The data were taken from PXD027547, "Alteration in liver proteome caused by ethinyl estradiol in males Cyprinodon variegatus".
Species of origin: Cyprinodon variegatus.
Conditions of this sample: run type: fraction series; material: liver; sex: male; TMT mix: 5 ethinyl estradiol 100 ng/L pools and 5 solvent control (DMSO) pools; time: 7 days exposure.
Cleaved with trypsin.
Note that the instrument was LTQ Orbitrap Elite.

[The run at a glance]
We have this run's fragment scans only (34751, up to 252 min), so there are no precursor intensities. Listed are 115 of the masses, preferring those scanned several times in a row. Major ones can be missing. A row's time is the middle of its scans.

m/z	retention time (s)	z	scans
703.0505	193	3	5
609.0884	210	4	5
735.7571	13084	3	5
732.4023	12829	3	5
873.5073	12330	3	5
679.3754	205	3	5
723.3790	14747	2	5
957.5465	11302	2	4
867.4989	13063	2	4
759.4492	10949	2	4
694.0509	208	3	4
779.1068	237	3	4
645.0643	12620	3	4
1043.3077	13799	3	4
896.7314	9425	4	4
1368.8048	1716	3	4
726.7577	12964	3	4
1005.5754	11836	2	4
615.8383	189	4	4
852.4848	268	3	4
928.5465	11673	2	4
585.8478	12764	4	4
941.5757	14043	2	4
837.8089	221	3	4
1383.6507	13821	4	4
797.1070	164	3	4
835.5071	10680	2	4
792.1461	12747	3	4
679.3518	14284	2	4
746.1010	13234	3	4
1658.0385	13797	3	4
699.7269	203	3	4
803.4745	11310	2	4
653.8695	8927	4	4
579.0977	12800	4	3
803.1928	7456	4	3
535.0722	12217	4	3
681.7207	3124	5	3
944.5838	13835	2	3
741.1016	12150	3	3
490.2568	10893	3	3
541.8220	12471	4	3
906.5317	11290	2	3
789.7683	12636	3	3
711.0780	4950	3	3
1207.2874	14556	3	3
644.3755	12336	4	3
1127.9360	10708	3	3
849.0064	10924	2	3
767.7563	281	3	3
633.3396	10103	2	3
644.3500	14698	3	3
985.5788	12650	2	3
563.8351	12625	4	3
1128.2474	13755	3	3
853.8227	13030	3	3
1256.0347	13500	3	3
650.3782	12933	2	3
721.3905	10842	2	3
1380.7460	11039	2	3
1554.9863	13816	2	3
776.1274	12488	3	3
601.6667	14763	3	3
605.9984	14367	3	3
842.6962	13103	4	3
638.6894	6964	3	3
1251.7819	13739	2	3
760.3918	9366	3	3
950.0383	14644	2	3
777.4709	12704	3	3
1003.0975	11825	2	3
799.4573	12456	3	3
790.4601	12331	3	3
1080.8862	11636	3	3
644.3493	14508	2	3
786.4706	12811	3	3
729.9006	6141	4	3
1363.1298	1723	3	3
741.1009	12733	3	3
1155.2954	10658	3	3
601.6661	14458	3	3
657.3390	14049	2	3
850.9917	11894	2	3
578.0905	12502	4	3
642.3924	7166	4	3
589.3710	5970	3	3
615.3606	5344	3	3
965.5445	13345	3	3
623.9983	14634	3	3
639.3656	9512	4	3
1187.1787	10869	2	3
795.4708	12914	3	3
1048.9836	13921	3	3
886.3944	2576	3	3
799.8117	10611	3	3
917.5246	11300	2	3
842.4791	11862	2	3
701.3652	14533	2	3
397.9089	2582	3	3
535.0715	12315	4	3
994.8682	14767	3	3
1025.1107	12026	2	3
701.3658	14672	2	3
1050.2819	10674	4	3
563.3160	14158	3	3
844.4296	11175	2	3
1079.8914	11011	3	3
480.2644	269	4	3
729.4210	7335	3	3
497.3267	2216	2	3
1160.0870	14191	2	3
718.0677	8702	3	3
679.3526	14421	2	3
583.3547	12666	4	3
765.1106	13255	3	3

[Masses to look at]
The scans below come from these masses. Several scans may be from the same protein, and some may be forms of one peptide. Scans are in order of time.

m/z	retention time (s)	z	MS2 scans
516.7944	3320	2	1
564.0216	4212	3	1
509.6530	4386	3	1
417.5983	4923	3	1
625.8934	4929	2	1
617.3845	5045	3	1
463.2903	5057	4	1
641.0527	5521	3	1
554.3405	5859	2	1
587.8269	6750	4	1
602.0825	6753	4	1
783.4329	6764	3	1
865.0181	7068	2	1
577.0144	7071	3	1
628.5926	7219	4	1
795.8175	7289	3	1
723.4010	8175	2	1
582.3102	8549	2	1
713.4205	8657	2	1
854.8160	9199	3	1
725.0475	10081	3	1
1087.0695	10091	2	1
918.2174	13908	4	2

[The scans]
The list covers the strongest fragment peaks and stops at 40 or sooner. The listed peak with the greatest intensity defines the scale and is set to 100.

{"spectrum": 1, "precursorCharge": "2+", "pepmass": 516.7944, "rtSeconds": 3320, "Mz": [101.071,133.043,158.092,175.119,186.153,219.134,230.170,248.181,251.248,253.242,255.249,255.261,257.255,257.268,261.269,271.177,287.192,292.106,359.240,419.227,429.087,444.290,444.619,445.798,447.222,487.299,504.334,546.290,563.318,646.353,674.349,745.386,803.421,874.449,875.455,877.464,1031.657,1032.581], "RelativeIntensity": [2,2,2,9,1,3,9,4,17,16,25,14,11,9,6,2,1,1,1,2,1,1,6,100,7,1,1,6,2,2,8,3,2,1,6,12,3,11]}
Peaks accounted for: 101.071: Imm-Q; 133.043: Imm-C(cam); 158.092: y1-17; 175.119: y1; 230.170: cleaved tag; 271.177: y2-17; 287.192: b1; 359.240: y3; 419.227: a2; 447.222: b2; 487.299: y4; 546.290: b3; 646.353: a4; 674.349: b4; 745.386: b5; 1032.581: precursor
Ranking:
1. [TMT6plex]-GC[Carbamidomethyl]VQALR [very likely, 90%]
Protein: adenosylhomocysteinase (A0A3Q2DK66)

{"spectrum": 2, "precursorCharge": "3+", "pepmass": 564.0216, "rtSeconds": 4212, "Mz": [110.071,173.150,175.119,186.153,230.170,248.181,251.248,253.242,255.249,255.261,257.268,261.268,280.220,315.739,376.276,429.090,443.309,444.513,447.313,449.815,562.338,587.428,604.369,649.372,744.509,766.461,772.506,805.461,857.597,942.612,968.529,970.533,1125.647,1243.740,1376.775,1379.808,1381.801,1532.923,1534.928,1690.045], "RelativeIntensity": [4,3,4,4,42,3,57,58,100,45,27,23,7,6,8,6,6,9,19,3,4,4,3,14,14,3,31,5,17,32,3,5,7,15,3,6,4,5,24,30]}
Peaks accounted for: 230.170: cleaved tag; 376.276: y1; 447.313: y2; 562.338: y3; 587.428: b1; 649.372: y4; 744.509: a3; 772.506: b3; 805.461: y6; 942.612: b5; 1243.740: b8; 1690.045: precursor
Ranking:
1. [TMT6plex]-K[TMT6plex]ANLGVSDAK[TMT6plex] [near certain, 99%]
Protein: Nucleolar protein 56 (A0A3Q2G0J5)

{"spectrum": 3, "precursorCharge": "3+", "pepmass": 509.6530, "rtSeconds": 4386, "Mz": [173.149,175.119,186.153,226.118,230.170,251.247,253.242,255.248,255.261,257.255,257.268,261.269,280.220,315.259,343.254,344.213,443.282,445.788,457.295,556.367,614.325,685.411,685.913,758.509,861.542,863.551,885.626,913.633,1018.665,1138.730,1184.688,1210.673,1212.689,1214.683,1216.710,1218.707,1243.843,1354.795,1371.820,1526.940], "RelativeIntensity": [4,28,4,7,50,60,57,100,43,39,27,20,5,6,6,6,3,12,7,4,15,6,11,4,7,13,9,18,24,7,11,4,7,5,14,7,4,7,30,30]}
Peaks accounted for: 175.119: y1; 230.170: cleaved tag; 315.259: a1; 343.254: b1; 457.295: b2; 556.367: b3; 614.325: y5; 885.626: a4; 913.633: b4; 1138.730: b6; 1184.688: y8; 1526.940: precursor
Ranking:
1. [TMT6plex]-INVK[TMT6plex]PQVDR [very likely, 90%]
Protein: adenosylhomocysteinase (A0A3Q2DK66)

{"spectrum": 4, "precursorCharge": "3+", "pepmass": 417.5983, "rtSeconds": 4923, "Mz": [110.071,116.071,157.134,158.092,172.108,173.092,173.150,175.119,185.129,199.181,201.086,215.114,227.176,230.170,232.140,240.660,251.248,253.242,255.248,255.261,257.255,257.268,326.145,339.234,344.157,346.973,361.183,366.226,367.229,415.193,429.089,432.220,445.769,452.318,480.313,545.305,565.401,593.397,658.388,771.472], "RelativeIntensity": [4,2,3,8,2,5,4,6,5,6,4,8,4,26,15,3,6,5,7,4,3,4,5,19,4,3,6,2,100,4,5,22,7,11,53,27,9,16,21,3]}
Peaks accounted for: 110.071: Imm-H; 157.134: LA-28 internal; 158.092: y1-17; 173.092: AE-28 internal; 175.119: y1; 185.129: LA internal; 199.181: II-28 internal; 201.086: AE internal; 215.114: y2-17; 227.176: II internal; 230.170: cleaved tag; 232.140: y2; 240.660: b2(2+); 339.234: a1; 344.157: y3-17; 361.183: y3; 367.229: b1; 415.193: y4-17; 432.220: y4; 452.318: a2; 480.313: b2; 545.305: y5; 565.401: a3; 593.397: b3; 658.388: y6; 771.472: y7
Ranking:
1. [TMT6plex]-HIIILAEGR [near certain, 99%]
Protein: adenosylhomocysteinase (A0A3Q2DK66)

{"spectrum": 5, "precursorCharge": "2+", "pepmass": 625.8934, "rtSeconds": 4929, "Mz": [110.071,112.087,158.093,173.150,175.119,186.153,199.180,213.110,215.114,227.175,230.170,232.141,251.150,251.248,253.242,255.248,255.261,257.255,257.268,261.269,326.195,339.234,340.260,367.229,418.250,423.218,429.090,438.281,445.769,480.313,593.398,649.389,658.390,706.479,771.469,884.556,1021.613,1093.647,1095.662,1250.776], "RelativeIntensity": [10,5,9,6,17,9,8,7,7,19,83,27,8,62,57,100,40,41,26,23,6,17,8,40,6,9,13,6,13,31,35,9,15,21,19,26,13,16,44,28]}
Same neutral mass as scan 4, at another charge and at about the same time. Recurring here: that scan's b1, b2, b3, y1, y2, y6 and y7.
Peaks accounted for: 110.071: Imm-H; 112.087: Imm-R-17; 158.093: y1-17; 175.119: y1; 215.114: y2-17; 230.170: cleaved tag; 232.141: y2; 339.234: a1; 340.260: III internal; 367.229: b1; 480.313: b2; 593.398: b3; 658.390: y6; 706.479: b4; 771.469: y7; 884.556: y8; 1250.776: precursor
Ranking:
1. [TMT6plex]-HIIILAEGR [near certain, 99%]
Protein: adenosylhomocysteinase (A0A3Q2DK66)

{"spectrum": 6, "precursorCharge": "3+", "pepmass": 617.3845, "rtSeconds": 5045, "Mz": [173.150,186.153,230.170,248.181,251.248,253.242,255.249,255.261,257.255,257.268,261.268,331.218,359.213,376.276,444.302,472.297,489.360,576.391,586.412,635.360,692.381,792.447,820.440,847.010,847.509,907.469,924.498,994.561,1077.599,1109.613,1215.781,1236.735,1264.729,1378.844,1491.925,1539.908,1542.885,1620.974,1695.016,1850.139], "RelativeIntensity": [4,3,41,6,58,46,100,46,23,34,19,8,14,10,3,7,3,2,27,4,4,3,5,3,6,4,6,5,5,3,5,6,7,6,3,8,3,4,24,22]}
Peaks accounted for: 230.170: cleaved tag; 331.218: a1; 359.213: b1; 376.276: y1; 444.302: a2; 472.297: b2; 489.360: y2; 586.412: y3; 635.360: b3; 692.381: b4; 792.447: a5; 820.440: b5; 907.469: b6; 1215.781: y7; 1236.735: a7; 1264.729: b7; 1378.844: y8; 1491.925: y9; 1850.139: precursor
Ranking:
1. [TMT6plex]-ELYGQSK[TMT6plex]PLK[TMT6plex] [near certain, 99%]
Protein: adenosylhomocysteinase (A0A3Q2DK66)

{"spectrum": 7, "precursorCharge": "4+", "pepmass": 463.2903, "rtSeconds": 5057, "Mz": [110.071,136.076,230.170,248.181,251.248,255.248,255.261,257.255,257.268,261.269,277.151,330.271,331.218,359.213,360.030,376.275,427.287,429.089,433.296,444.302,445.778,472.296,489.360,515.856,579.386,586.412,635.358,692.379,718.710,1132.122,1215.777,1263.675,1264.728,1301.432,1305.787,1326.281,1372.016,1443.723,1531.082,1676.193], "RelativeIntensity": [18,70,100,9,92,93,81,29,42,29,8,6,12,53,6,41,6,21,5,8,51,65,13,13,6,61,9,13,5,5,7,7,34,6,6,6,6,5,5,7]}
The same neutral mass as scan 6, in a different charge state and at about the same time. Shared peaks include that scan's b2, b3, b4, b7, y1, y2, y3 and y7.
Peaks accounted for: 136.076: Imm-Y; 230.170: cleaved tag; 331.218: a1; 359.213: b1; 376.275: y1; 444.302: a2; 472.296: b2; 489.360: y2; 515.856: y5(2+); 586.412: y3; 635.358: b3; 692.379: b4; 1215.777: y7; 1264.728: b7
Ranking:
1. [TMT6plex]-ELYGQSK[TMT6plex]PLK[TMT6plex] [near certain, 99%]
Protein: adenosylhomocysteinase (A0A3Q2DK66)

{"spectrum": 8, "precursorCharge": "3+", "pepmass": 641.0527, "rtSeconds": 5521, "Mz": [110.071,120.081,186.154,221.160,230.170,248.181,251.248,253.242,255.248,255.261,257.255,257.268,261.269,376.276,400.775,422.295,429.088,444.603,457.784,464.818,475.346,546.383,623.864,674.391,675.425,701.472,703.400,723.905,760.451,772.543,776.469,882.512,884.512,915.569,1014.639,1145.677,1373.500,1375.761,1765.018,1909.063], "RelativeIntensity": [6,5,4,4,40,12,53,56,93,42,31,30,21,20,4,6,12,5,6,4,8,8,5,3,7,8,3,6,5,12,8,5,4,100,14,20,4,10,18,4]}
Peaks accounted for: 230.170: cleaved tag; 376.276: y1; 400.775: b3(2+); 475.346: y2; 546.383: y3; 623.864: b7(2+); 675.425: y4; 701.472: b2; 723.905: b9(2+); 772.543: a3; 776.469: y5; 915.569: b4; 1014.639: b5; 1145.677: b6; 1375.761: b8
Ranking:
1. [TMT6plex]-K[TMT6plex]NVDVMTEAVK[TMT6plex] [near certain, 99%]
Protein: Nucleolar protein 56 (A0A3Q2G0J5)

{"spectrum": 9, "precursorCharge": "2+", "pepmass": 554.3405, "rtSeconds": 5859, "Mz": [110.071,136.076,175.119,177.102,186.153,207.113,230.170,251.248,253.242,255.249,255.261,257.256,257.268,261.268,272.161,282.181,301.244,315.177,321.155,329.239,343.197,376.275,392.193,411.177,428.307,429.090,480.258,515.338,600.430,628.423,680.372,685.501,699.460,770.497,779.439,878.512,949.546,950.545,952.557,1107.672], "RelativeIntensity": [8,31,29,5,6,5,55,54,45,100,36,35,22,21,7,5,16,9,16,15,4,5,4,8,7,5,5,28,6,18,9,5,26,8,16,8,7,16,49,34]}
Peaks accounted for: 136.076: Imm-Y; 175.119: y1; 230.170: cleaved tag; 272.161: SLA internal; 301.244: a1; 321.155: y2-17; 329.239: b1; 343.197: SLAA internal; 392.193: y3-17; 428.307: b2; 480.258: y4; 515.338: b3; 600.430: a4; 628.423: b4; 680.372: y6; 699.460: b5; 770.497: b6; 779.439: y7; 1107.672: precursor
Ranking:
1. [TMT6plex]-VVSLAAYR [near certain, 99%]
Protein: Nucleolar protein 56 (A0A3Q2G0J5)

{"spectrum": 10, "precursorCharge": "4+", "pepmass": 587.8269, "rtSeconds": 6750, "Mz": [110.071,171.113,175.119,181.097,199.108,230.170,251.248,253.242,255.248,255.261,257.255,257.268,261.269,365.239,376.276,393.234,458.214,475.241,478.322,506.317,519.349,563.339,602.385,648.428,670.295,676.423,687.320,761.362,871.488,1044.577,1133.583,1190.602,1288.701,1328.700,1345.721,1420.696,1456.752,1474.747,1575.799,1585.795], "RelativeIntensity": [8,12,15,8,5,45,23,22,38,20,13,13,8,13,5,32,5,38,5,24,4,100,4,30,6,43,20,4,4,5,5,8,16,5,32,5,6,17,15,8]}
Peaks accounted for: 110.071: Imm-H; 171.113: LG internal; 175.119: y1; 181.097: PT-18 internal; 199.108: PT internal; 230.170: cleaved tag; 365.239: a1; 393.234: b1; 458.214: y3-17; 475.241: y3; 478.322: a2; 506.317: b2; 563.339: b3; 602.385: PFK[TMT6plex] internal; 648.428: a4; 670.295: y5-17; 676.423: b4; 687.320: y5; 1044.577: y6; 1288.701: y8; 1328.700: y9-17; 1345.721: y9; 1456.752: y10-18; 1575.799: y11
Ranking:
1. [TMT6plex]-YLGLPTEGPFK[TMT6plex]PDHYR [near certain, 99%]
Protein: adenosylhomocysteinase (A0A3Q2DK66)

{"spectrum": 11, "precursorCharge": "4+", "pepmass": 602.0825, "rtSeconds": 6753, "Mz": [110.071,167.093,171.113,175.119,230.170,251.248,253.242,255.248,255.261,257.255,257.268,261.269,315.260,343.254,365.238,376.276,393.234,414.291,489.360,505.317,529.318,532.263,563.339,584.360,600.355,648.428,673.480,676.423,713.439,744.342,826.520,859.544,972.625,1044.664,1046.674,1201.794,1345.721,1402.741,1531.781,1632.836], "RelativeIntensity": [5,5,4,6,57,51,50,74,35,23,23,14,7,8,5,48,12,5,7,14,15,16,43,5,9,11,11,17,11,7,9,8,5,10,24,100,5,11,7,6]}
Against scan 10, this peptide measures about 57.02 Da heavier. Shared peaks include that scan's b1, b3, b4 and y1. Moved by the same mass: that scan's y3 to 532.263, y5 to 744.342, y8 to 1345.721, y9 to 1402.741, y11 to 1632.836.
Peaks accounted for: 110.071: Imm-H; 175.119: y1; 230.170: cleaved tag; 365.238: a1; 393.234: b1; 532.263: y3; 563.339: b3; 648.428: a4; 676.423: b4; 744.342: y5; 1345.721: y8; 1402.741: y9; 1531.781: y10; 1632.836: y11
Ranking:
1. [TMT6plex]-YLGLPTEGPFK[TMT6plex]PDH[Carbamidomethyl]YR [likely, 75%]
Protein: adenosylhomocysteinase (A0A3Q2DK66), if the peptide is right

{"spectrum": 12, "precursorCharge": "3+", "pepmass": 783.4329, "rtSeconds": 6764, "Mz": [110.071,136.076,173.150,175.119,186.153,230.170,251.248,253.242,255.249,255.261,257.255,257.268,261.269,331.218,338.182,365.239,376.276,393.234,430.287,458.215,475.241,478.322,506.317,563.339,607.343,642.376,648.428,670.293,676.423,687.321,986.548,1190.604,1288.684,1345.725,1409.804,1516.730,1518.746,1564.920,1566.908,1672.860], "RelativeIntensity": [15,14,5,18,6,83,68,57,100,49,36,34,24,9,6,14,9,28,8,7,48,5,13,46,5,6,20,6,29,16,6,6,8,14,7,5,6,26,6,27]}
Same neutral mass as scan 10, in a different charge state and at about the same time. Recurring here: that scan's b1, b2, b3, b4, y1, y3, y5 and y9.
Peaks accounted for: 110.071: Imm-H; 136.076: Imm-Y; 175.119: y1; 230.170: cleaved tag; 338.182: y2; 365.239: a1; 393.234: b1; 458.215: y3-17; 475.241: y3; 478.322: a2; 506.317: b2; 563.339: b3; 648.428: a4; 670.293: y5-17; 676.423: b4; 687.321: y5; 1345.725: y9; 1672.860: y12
Ranking:
1. [TMT6plex]-YLGLPTEGPFK[TMT6plex]PDHYR [near certain, 99%]
Protein: adenosylhomocysteinase (A0A3Q2DK66)

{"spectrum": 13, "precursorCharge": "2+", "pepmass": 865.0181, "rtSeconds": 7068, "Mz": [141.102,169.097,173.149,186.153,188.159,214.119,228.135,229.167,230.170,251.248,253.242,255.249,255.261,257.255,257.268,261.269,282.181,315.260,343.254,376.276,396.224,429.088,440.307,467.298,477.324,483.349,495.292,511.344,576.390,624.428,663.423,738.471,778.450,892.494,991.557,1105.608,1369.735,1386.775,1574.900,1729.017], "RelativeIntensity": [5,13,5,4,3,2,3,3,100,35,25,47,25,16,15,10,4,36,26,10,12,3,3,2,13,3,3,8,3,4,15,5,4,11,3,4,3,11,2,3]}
Peaks accounted for: 230.170: cleaved tag; 282.181: PAI internal; 315.260: a1; 343.254: b1; 376.276: y1; 396.224: PAIN internal; 440.307: b2; 477.324: y2; 483.349: a3; 495.292: PAINV internal; 511.344: b3; 576.390: y3; 624.428: b4; 663.423: y4; 738.471: b5; 778.450: y5; 892.494: y6; 991.557: y7; 1105.608: y8; 1386.775: y11; 1729.017: precursor
Ranking:
1. [TMT6plex]-IPAINVNDSVTK[TMT6plex] [near certain, 99%]
Protein: adenosylhomocysteinase (A0A3Q2DK66)

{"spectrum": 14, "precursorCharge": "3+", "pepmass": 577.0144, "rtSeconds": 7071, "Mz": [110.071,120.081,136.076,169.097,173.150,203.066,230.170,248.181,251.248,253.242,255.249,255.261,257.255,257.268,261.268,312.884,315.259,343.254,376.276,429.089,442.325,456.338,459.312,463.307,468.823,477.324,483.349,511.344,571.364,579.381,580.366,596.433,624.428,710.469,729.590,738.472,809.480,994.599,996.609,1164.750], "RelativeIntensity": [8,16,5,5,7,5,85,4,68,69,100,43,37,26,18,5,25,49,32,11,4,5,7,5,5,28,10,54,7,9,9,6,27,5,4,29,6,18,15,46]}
The same neutral mass as scan 13, in a different charge state and at about the same time. The peaks in common include that scan's b1, b3, b4, b5, y1 and y2.
Peaks accounted for: 230.170: cleaved tag; 315.259: a1; 343.254: b1; 376.276: y1; 459.312: y2-18; 477.324: y2; 483.349: a3; 511.344: b3; 596.433: a4; 624.428: b4; 738.472: b5
Ranking:
1. [TMT6plex]-IPAINVNDSVTK[TMT6plex] [near certain, 99%]
Protein: adenosylhomocysteinase (A0A3Q2DK66)

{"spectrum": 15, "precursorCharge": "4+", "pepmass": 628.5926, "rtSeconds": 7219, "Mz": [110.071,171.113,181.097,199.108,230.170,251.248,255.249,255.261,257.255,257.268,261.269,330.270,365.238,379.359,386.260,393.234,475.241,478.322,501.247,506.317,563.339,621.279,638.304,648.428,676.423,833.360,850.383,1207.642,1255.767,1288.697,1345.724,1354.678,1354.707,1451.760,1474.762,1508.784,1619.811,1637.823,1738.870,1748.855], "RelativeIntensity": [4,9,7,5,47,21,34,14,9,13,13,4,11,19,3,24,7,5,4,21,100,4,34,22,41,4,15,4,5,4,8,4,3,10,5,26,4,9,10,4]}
Compared with scan 10, the neutral mass is about 163.06 Da heavier. Recurring here: that scan's b1, b2, b3 and b4. Shifted by that mass: scan 10's y3 to 638.304 (y4 here), y5 to 850.383 (y6 here), y6 to 1207.642 (y7 here), y8 to 1451.760 (y9 here), y9 to 1508.784 (y10 here).
Peaks accounted for: 110.071: Imm-H; 171.113: LG internal; 181.097: PT-18 internal; 199.108: PT internal; 230.170: cleaved tag; 365.238: a1; 393.234: b1; 478.322: a2; 501.247: y3; 506.317: b2; 563.339: b3; 621.279: y4-17; 638.304: y4; 648.428: a4; 676.423: b4; 833.360: y6-17; 850.383: y6; 1207.642: y7; 1354.707: y8; 1451.760: y9; 1508.784: y10; 1619.811: y11-18; 1637.823: y11; 1738.870: y12
Ranking:
1. [TMT6plex]-YLGLPTEGPFK[TMT6plex]PDHYRY [near certain, 99%]
Protein: adenosylhomocysteinase (A0A3Q2DK66)

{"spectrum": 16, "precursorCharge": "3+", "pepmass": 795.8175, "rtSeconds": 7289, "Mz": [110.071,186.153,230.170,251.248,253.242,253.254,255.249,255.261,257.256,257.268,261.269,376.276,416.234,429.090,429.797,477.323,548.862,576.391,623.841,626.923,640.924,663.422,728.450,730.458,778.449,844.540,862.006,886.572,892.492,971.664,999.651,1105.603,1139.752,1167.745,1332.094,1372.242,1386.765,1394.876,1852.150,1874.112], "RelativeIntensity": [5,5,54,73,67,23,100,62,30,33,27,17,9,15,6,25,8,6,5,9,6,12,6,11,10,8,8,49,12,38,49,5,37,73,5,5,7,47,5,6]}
Compared with scan 13, the neutral mass is about 656.41 Da heavier. The peaks in common include that scan's y1, y2, y3, y4, y5, y6, y8 and y11. Shifted by that mass: that scan's b1 to 999.651 (b5 here), b3 to 1167.745 (b7 here), b5 to 1394.876 (b9 here).
Peaks accounted for: 230.170: cleaved tag; 376.276: y1; 416.234: b2; 477.323: y2; 548.862: b6(2+); 576.391: y3; 640.924: b8(2+); 663.422: y4; 778.449: y5; 862.006: b12(2+); 886.572: b4; 892.492: y6; 971.664: a5; 999.651: b5; 1105.603: y8; 1139.752: a7; 1167.745: b7; 1386.765: y11; 1394.876: b9
Ranking:
1. [TMT6plex]-GELK[TMT6plex]IPAINVNDSVTK[TMT6plex] [near certain, 99%]
Protein: adenosylhomocysteinase (A0A3Q2DK66)

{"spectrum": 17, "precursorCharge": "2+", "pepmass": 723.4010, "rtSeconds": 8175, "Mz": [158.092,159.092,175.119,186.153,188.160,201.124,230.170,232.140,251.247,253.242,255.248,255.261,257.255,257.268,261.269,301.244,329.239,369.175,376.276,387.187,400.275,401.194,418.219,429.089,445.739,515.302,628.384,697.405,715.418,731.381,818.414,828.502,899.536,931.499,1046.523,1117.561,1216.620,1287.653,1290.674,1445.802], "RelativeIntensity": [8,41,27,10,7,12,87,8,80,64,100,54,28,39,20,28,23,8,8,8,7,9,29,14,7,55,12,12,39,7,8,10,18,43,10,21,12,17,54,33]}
Peaks accounted for: 158.092: y1-17; 159.092: Imm-W; 175.119: y1; 230.170: cleaved tag; 232.140: y2; 301.244: a1; 329.239: b1; 387.187: ADIS internal; 400.275: b2; 401.194: y3-17; 418.219: y3; 515.302: b3; 628.384: b4; 697.405: b5-18; 715.418: b5; 731.381: y6; 818.414: y7; 828.502: b6; 899.536: b7; 931.499: y8; 1046.523: y9; 1117.561: y10; 1445.802: precursor
Ranking:
1. [TMT6plex]-VADISLAEWGR [near certain, 99%]
Protein: adenosylhomocysteinase (A0A3Q2DK66)

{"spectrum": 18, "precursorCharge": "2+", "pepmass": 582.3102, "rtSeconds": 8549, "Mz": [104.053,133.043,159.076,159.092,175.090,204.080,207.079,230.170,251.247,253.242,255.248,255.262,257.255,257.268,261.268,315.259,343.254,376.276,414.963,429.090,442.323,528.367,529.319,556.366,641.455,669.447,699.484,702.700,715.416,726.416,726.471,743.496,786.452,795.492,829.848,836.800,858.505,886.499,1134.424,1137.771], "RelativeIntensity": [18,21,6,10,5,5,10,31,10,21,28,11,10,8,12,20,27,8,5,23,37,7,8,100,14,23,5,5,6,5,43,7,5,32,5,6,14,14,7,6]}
Peaks accounted for: 104.053: Imm-M; 133.043: Imm-C(cam); 207.079: y2; 230.170: cleaved tag; 315.259: a1; 343.254: b1; 442.323: b2; 528.367: a3; 556.366: b3; 641.455: a4; 669.447: b4; 726.471: b5; 858.505: a6; 886.499: b6
Ranking:
1. [TMT6plex]-LVNLGC[Carbamidomethyl]AMG [near certain, 99%]
Protein: adenosylhomocysteinase (A0A3Q2DK66)

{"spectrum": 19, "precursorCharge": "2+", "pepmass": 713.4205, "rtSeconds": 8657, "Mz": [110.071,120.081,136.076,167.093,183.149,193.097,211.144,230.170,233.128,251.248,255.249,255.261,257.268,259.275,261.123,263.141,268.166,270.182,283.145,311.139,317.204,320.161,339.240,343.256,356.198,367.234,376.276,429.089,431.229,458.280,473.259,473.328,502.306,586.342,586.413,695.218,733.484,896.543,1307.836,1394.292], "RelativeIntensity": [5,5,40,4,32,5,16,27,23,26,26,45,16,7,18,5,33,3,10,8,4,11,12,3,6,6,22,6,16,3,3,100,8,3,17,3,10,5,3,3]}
Peaks accounted for: 120.081: Imm-F; 136.076: Imm-Y; 183.149: PI-28 internal; 211.144: PI internal; 230.170: cleaved tag; 233.128: a2; 261.123: b2; 263.141: VY internal; 268.166: PIG internal; 270.182: IGV internal; 283.145: YF-28 internal; 311.139: YF internal; 320.161: GVY internal; 356.198: b3-18; 367.234: PIGV internal; 376.276: y1; 431.229: b4; 473.328: y2; 586.413: y3; 733.484: y4; 896.543: y5
Ranking:
1. YPIGVYFLPK[TMT6plex] [near certain, 99%]
Protein: adenosylhomocysteinase (A0A3Q2DK66)

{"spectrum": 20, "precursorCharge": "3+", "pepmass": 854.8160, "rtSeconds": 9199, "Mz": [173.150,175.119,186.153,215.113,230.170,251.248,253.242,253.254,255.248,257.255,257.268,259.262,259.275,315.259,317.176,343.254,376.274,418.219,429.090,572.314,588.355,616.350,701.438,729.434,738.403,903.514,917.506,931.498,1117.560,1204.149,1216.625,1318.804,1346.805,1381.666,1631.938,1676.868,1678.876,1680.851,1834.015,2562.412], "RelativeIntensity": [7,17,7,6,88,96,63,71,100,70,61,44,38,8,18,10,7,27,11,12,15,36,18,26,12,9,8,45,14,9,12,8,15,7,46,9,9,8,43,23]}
Compared with scan 17, the neutral mass is about 1116.64 Da heavier. Recurring here: that scan's y1, y3, y8 and y10. Moved by the same mass: that scan's b3 to 1631.938 (b10 here).
Peaks accounted for: 175.119: y1; 215.113: y2-17; 230.170: cleaved tag; 418.219: y3; 588.355: a3; 616.350: b3; 701.438: a4; 729.434: b4; 903.514: PYK[TMT6plex]VAD internal; 917.506: y14(2+); 931.498: y8; 1117.560: y10; 1216.625: y11; 1318.804: a7; 1346.805: b7; 1631.938: b10; 1834.015: y14
Ranking:
1. [Acetyl]-SEK[TMT6plex]LPYK[TMT6plex]VADISLAEWGR [very likely, 90%]
Protein: adenosylhomocysteinase (A0A3Q2DK66)

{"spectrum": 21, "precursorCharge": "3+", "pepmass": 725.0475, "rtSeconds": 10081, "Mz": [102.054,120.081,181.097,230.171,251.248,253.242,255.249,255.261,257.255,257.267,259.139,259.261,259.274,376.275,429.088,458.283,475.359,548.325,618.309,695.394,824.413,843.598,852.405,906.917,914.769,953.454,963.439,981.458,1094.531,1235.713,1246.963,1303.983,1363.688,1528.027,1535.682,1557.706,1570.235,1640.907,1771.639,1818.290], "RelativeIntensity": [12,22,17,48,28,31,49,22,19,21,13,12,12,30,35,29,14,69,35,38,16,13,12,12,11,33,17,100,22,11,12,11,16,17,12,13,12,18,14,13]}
Peaks accounted for: 102.054: Imm-E; 120.081: Imm-F; 230.171: cleaved tag; 376.275: y1; 458.283: b2; 548.325: y3; 618.309: b3; 695.394: y4; 824.413: a5; 852.405: b5; 953.454: a6; 963.439: b6-18; 981.458: b6; 1094.531: b7
Ranking:
1. [TMT6plex]-IDC[Carbamidomethyl]FSELPTSVFGDK[TMT6plex] [near certain, 99%]
Protein: Nucleolar protein 56 (A0A3Q2G0J5)

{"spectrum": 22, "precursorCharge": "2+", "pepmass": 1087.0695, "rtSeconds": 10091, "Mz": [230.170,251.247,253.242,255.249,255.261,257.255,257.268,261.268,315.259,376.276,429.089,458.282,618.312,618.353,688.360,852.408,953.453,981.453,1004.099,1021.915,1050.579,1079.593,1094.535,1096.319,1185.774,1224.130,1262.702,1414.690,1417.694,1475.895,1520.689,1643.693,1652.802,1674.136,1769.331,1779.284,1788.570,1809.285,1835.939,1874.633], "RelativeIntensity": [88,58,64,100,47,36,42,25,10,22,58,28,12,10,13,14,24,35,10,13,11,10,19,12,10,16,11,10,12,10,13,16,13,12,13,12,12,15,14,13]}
Same neutral mass as scan 21, in a different charge state and at about the same time. Recurring here: scan 21's b2, b3, b5, b6, b7 and y1.
Peaks accounted for: 230.170: cleaved tag; 315.259: a1; 376.276: y1; 458.282: b2; 618.312: b3; 852.408: b5; 953.453: a6; 981.453: b6; 1079.593: y8; 1094.535: b7
Ranking:
1. [TMT6plex]-IDC[Carbamidomethyl]FSELPTSVFGDK[TMT6plex] [very likely, 90%]
Protein: Nucleolar protein 56 (A0A3Q2G0J5)

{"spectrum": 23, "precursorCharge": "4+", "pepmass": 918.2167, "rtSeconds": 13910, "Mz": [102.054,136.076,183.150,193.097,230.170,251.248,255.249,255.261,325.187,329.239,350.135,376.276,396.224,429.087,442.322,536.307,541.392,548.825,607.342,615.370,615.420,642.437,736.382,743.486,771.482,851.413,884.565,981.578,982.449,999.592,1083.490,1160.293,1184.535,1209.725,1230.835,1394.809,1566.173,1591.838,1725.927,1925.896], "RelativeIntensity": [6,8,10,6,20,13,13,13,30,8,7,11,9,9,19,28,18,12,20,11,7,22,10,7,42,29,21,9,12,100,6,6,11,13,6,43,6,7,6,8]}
Peaks accounted for: 102.054: Imm-E; 136.076: Imm-Y; 230.170: cleaved tag; 325.187: PIN internal; 329.239: b1; 350.135: EGY internal; 376.276: y1; 396.224: PINA internal; 442.322: b2; 536.307: y2; 541.392: b3; 607.342: y3; 642.437: b4; 736.382: y4; 743.486: a5; 771.482: b5; 851.413: y5; 884.565: b6; 981.578: b7-18; 982.449: y6; 999.592: b7; 1083.490: y7; 1209.725: b9; 1394.809: b11
Ranking:
1. [TMT6plex]-VIVTEIDPINALQAAMEGYEVTTMDEAC[Carbamidomethyl]K[TMT6plex] [near certain, 99%]
Protein: adenosylhomocysteinase (A0A3Q2DK66)

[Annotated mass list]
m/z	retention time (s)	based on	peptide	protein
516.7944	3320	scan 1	[TMT6plex]-GC[Carbamidomethyl]VQALR	adenosylhomocysteinase (A0A3Q2DK66)
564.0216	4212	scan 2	[TMT6plex]-K[TMT6plex]ANLGVSDAK[TMT6plex]	Nucleolar protein 56 (A0A3Q2G0J5)
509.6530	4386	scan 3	[TMT6plex]-INVK[TMT6plex]PQVDR	adenosylhomocysteinase (A0A3Q2DK66)
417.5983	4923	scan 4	[TMT6plex]-HIIILAEGR	adenosylhomocysteinase (A0A3Q2DK66)
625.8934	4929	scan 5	[TMT6plex]-HIIILAEGR	adenosylhomocysteinase (A0A3Q2DK66)
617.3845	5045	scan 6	[TMT6plex]-ELYGQSK[TMT6plex]PLK[TMT6plex]	adenosylhomocysteinase (A0A3Q2DK66)
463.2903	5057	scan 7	[TMT6plex]-ELYGQSK[TMT6plex]PLK[TMT6plex]	adenosylhomocysteinase (A0A3Q2DK66)
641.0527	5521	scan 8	[TMT6plex]-K[TMT6plex]NVDVMTEAVK[TMT6plex]	Nucleolar protein 56 (A0A3Q2G0J5)
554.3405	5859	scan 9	[TMT6plex]-VVSLAAYR	Nucleolar protein 56 (A0A3Q2G0J5)
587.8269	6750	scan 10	[TMT6plex]-YLGLPTEGPFK[TMT6plex]PDHYR	adenosylhomocysteinase (A0A3Q2DK66)
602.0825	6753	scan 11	[TMT6plex]-YLGLPTEGPFK[TMT6plex]PDH[Carbamidomethyl]YR (uncertain)	adenosylhomocysteinase (A0A3Q2DK66), if the peptide is right
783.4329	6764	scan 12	[TMT6plex]-YLGLPTEGPFK[TMT6plex]PDHYR	adenosylhomocysteinase (A0A3Q2DK66)
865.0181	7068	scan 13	[TMT6plex]-IPAINVNDSVTK[TMT6plex]	adenosylhomocysteinase (A0A3Q2DK66)
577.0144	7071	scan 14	[TMT6plex]-IPAINVNDSVTK[TMT6plex]	adenosylhomocysteinase (A0A3Q2DK66)
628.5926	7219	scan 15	[TMT6plex]-YLGLPTEGPFK[TMT6plex]PDHYRY	adenosylhomocysteinase (A0A3Q2DK66)
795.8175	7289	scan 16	[TMT6plex]-GELK[TMT6plex]IPAINVNDSVTK[TMT6plex]	adenosylhomocysteinase (A0A3Q2DK66)
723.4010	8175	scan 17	[TMT6plex]-VADISLAEWGR	adenosylhomocysteinase (A0A3Q2DK66)
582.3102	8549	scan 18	[TMT6plex]-LVNLGC[Carbamidomethyl]AMG	adenosylhomocysteinase (A0A3Q2DK66)
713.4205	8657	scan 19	YPIGVYFLPK[TMT6plex]	adenosylhomocysteinase (A0A3Q2DK66)
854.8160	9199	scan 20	[Acetyl]-SEK[TMT6plex]LPYK[TMT6plex]VADISLAEWGR	adenosylhomocysteinase (A0A3Q2DK66)
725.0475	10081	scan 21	[TMT6plex]-IDC[Carbamidomethyl]FSELPTSVFGDK[TMT6plex]	Nucleolar protein 56 (A0A3Q2G0J5)
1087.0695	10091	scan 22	[TMT6plex]-IDC[Carbamidomethyl]FSELPTSVFGDK[TMT6plex]	Nucleolar protein 56 (A0A3Q2G0J5)
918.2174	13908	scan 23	[TMT6plex]-VIVTEIDPINALQAAMEGYEVTTMDEAC[Carbamidomethyl]K[TMT6plex]	adenosylhomocysteinase (A0A3Q2DK66)

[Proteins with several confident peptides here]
- Scans 1, 3, 4, 5, 6, 7, 10, 12, 13, 14, 15, 16, 17, 18, 19, 20 and 23: 13 peptides of adenosylhomocysteinase (A0A3Q2DK66). These scans cover residues 2-19, 37-46, 172-187, 228-234, 240-268, 320-328, 336-353, 380-389 and 417-433 of its 433 residues. Scan 11 may belong here too.
- Scans 2, 8, 9, 21 and 22: 4 peptides of Nucleolar protein 56 (A0A3Q2G0J5). These scans cover residues 115-124, 296-303, 407-421 and 441-451 of its 586 residues.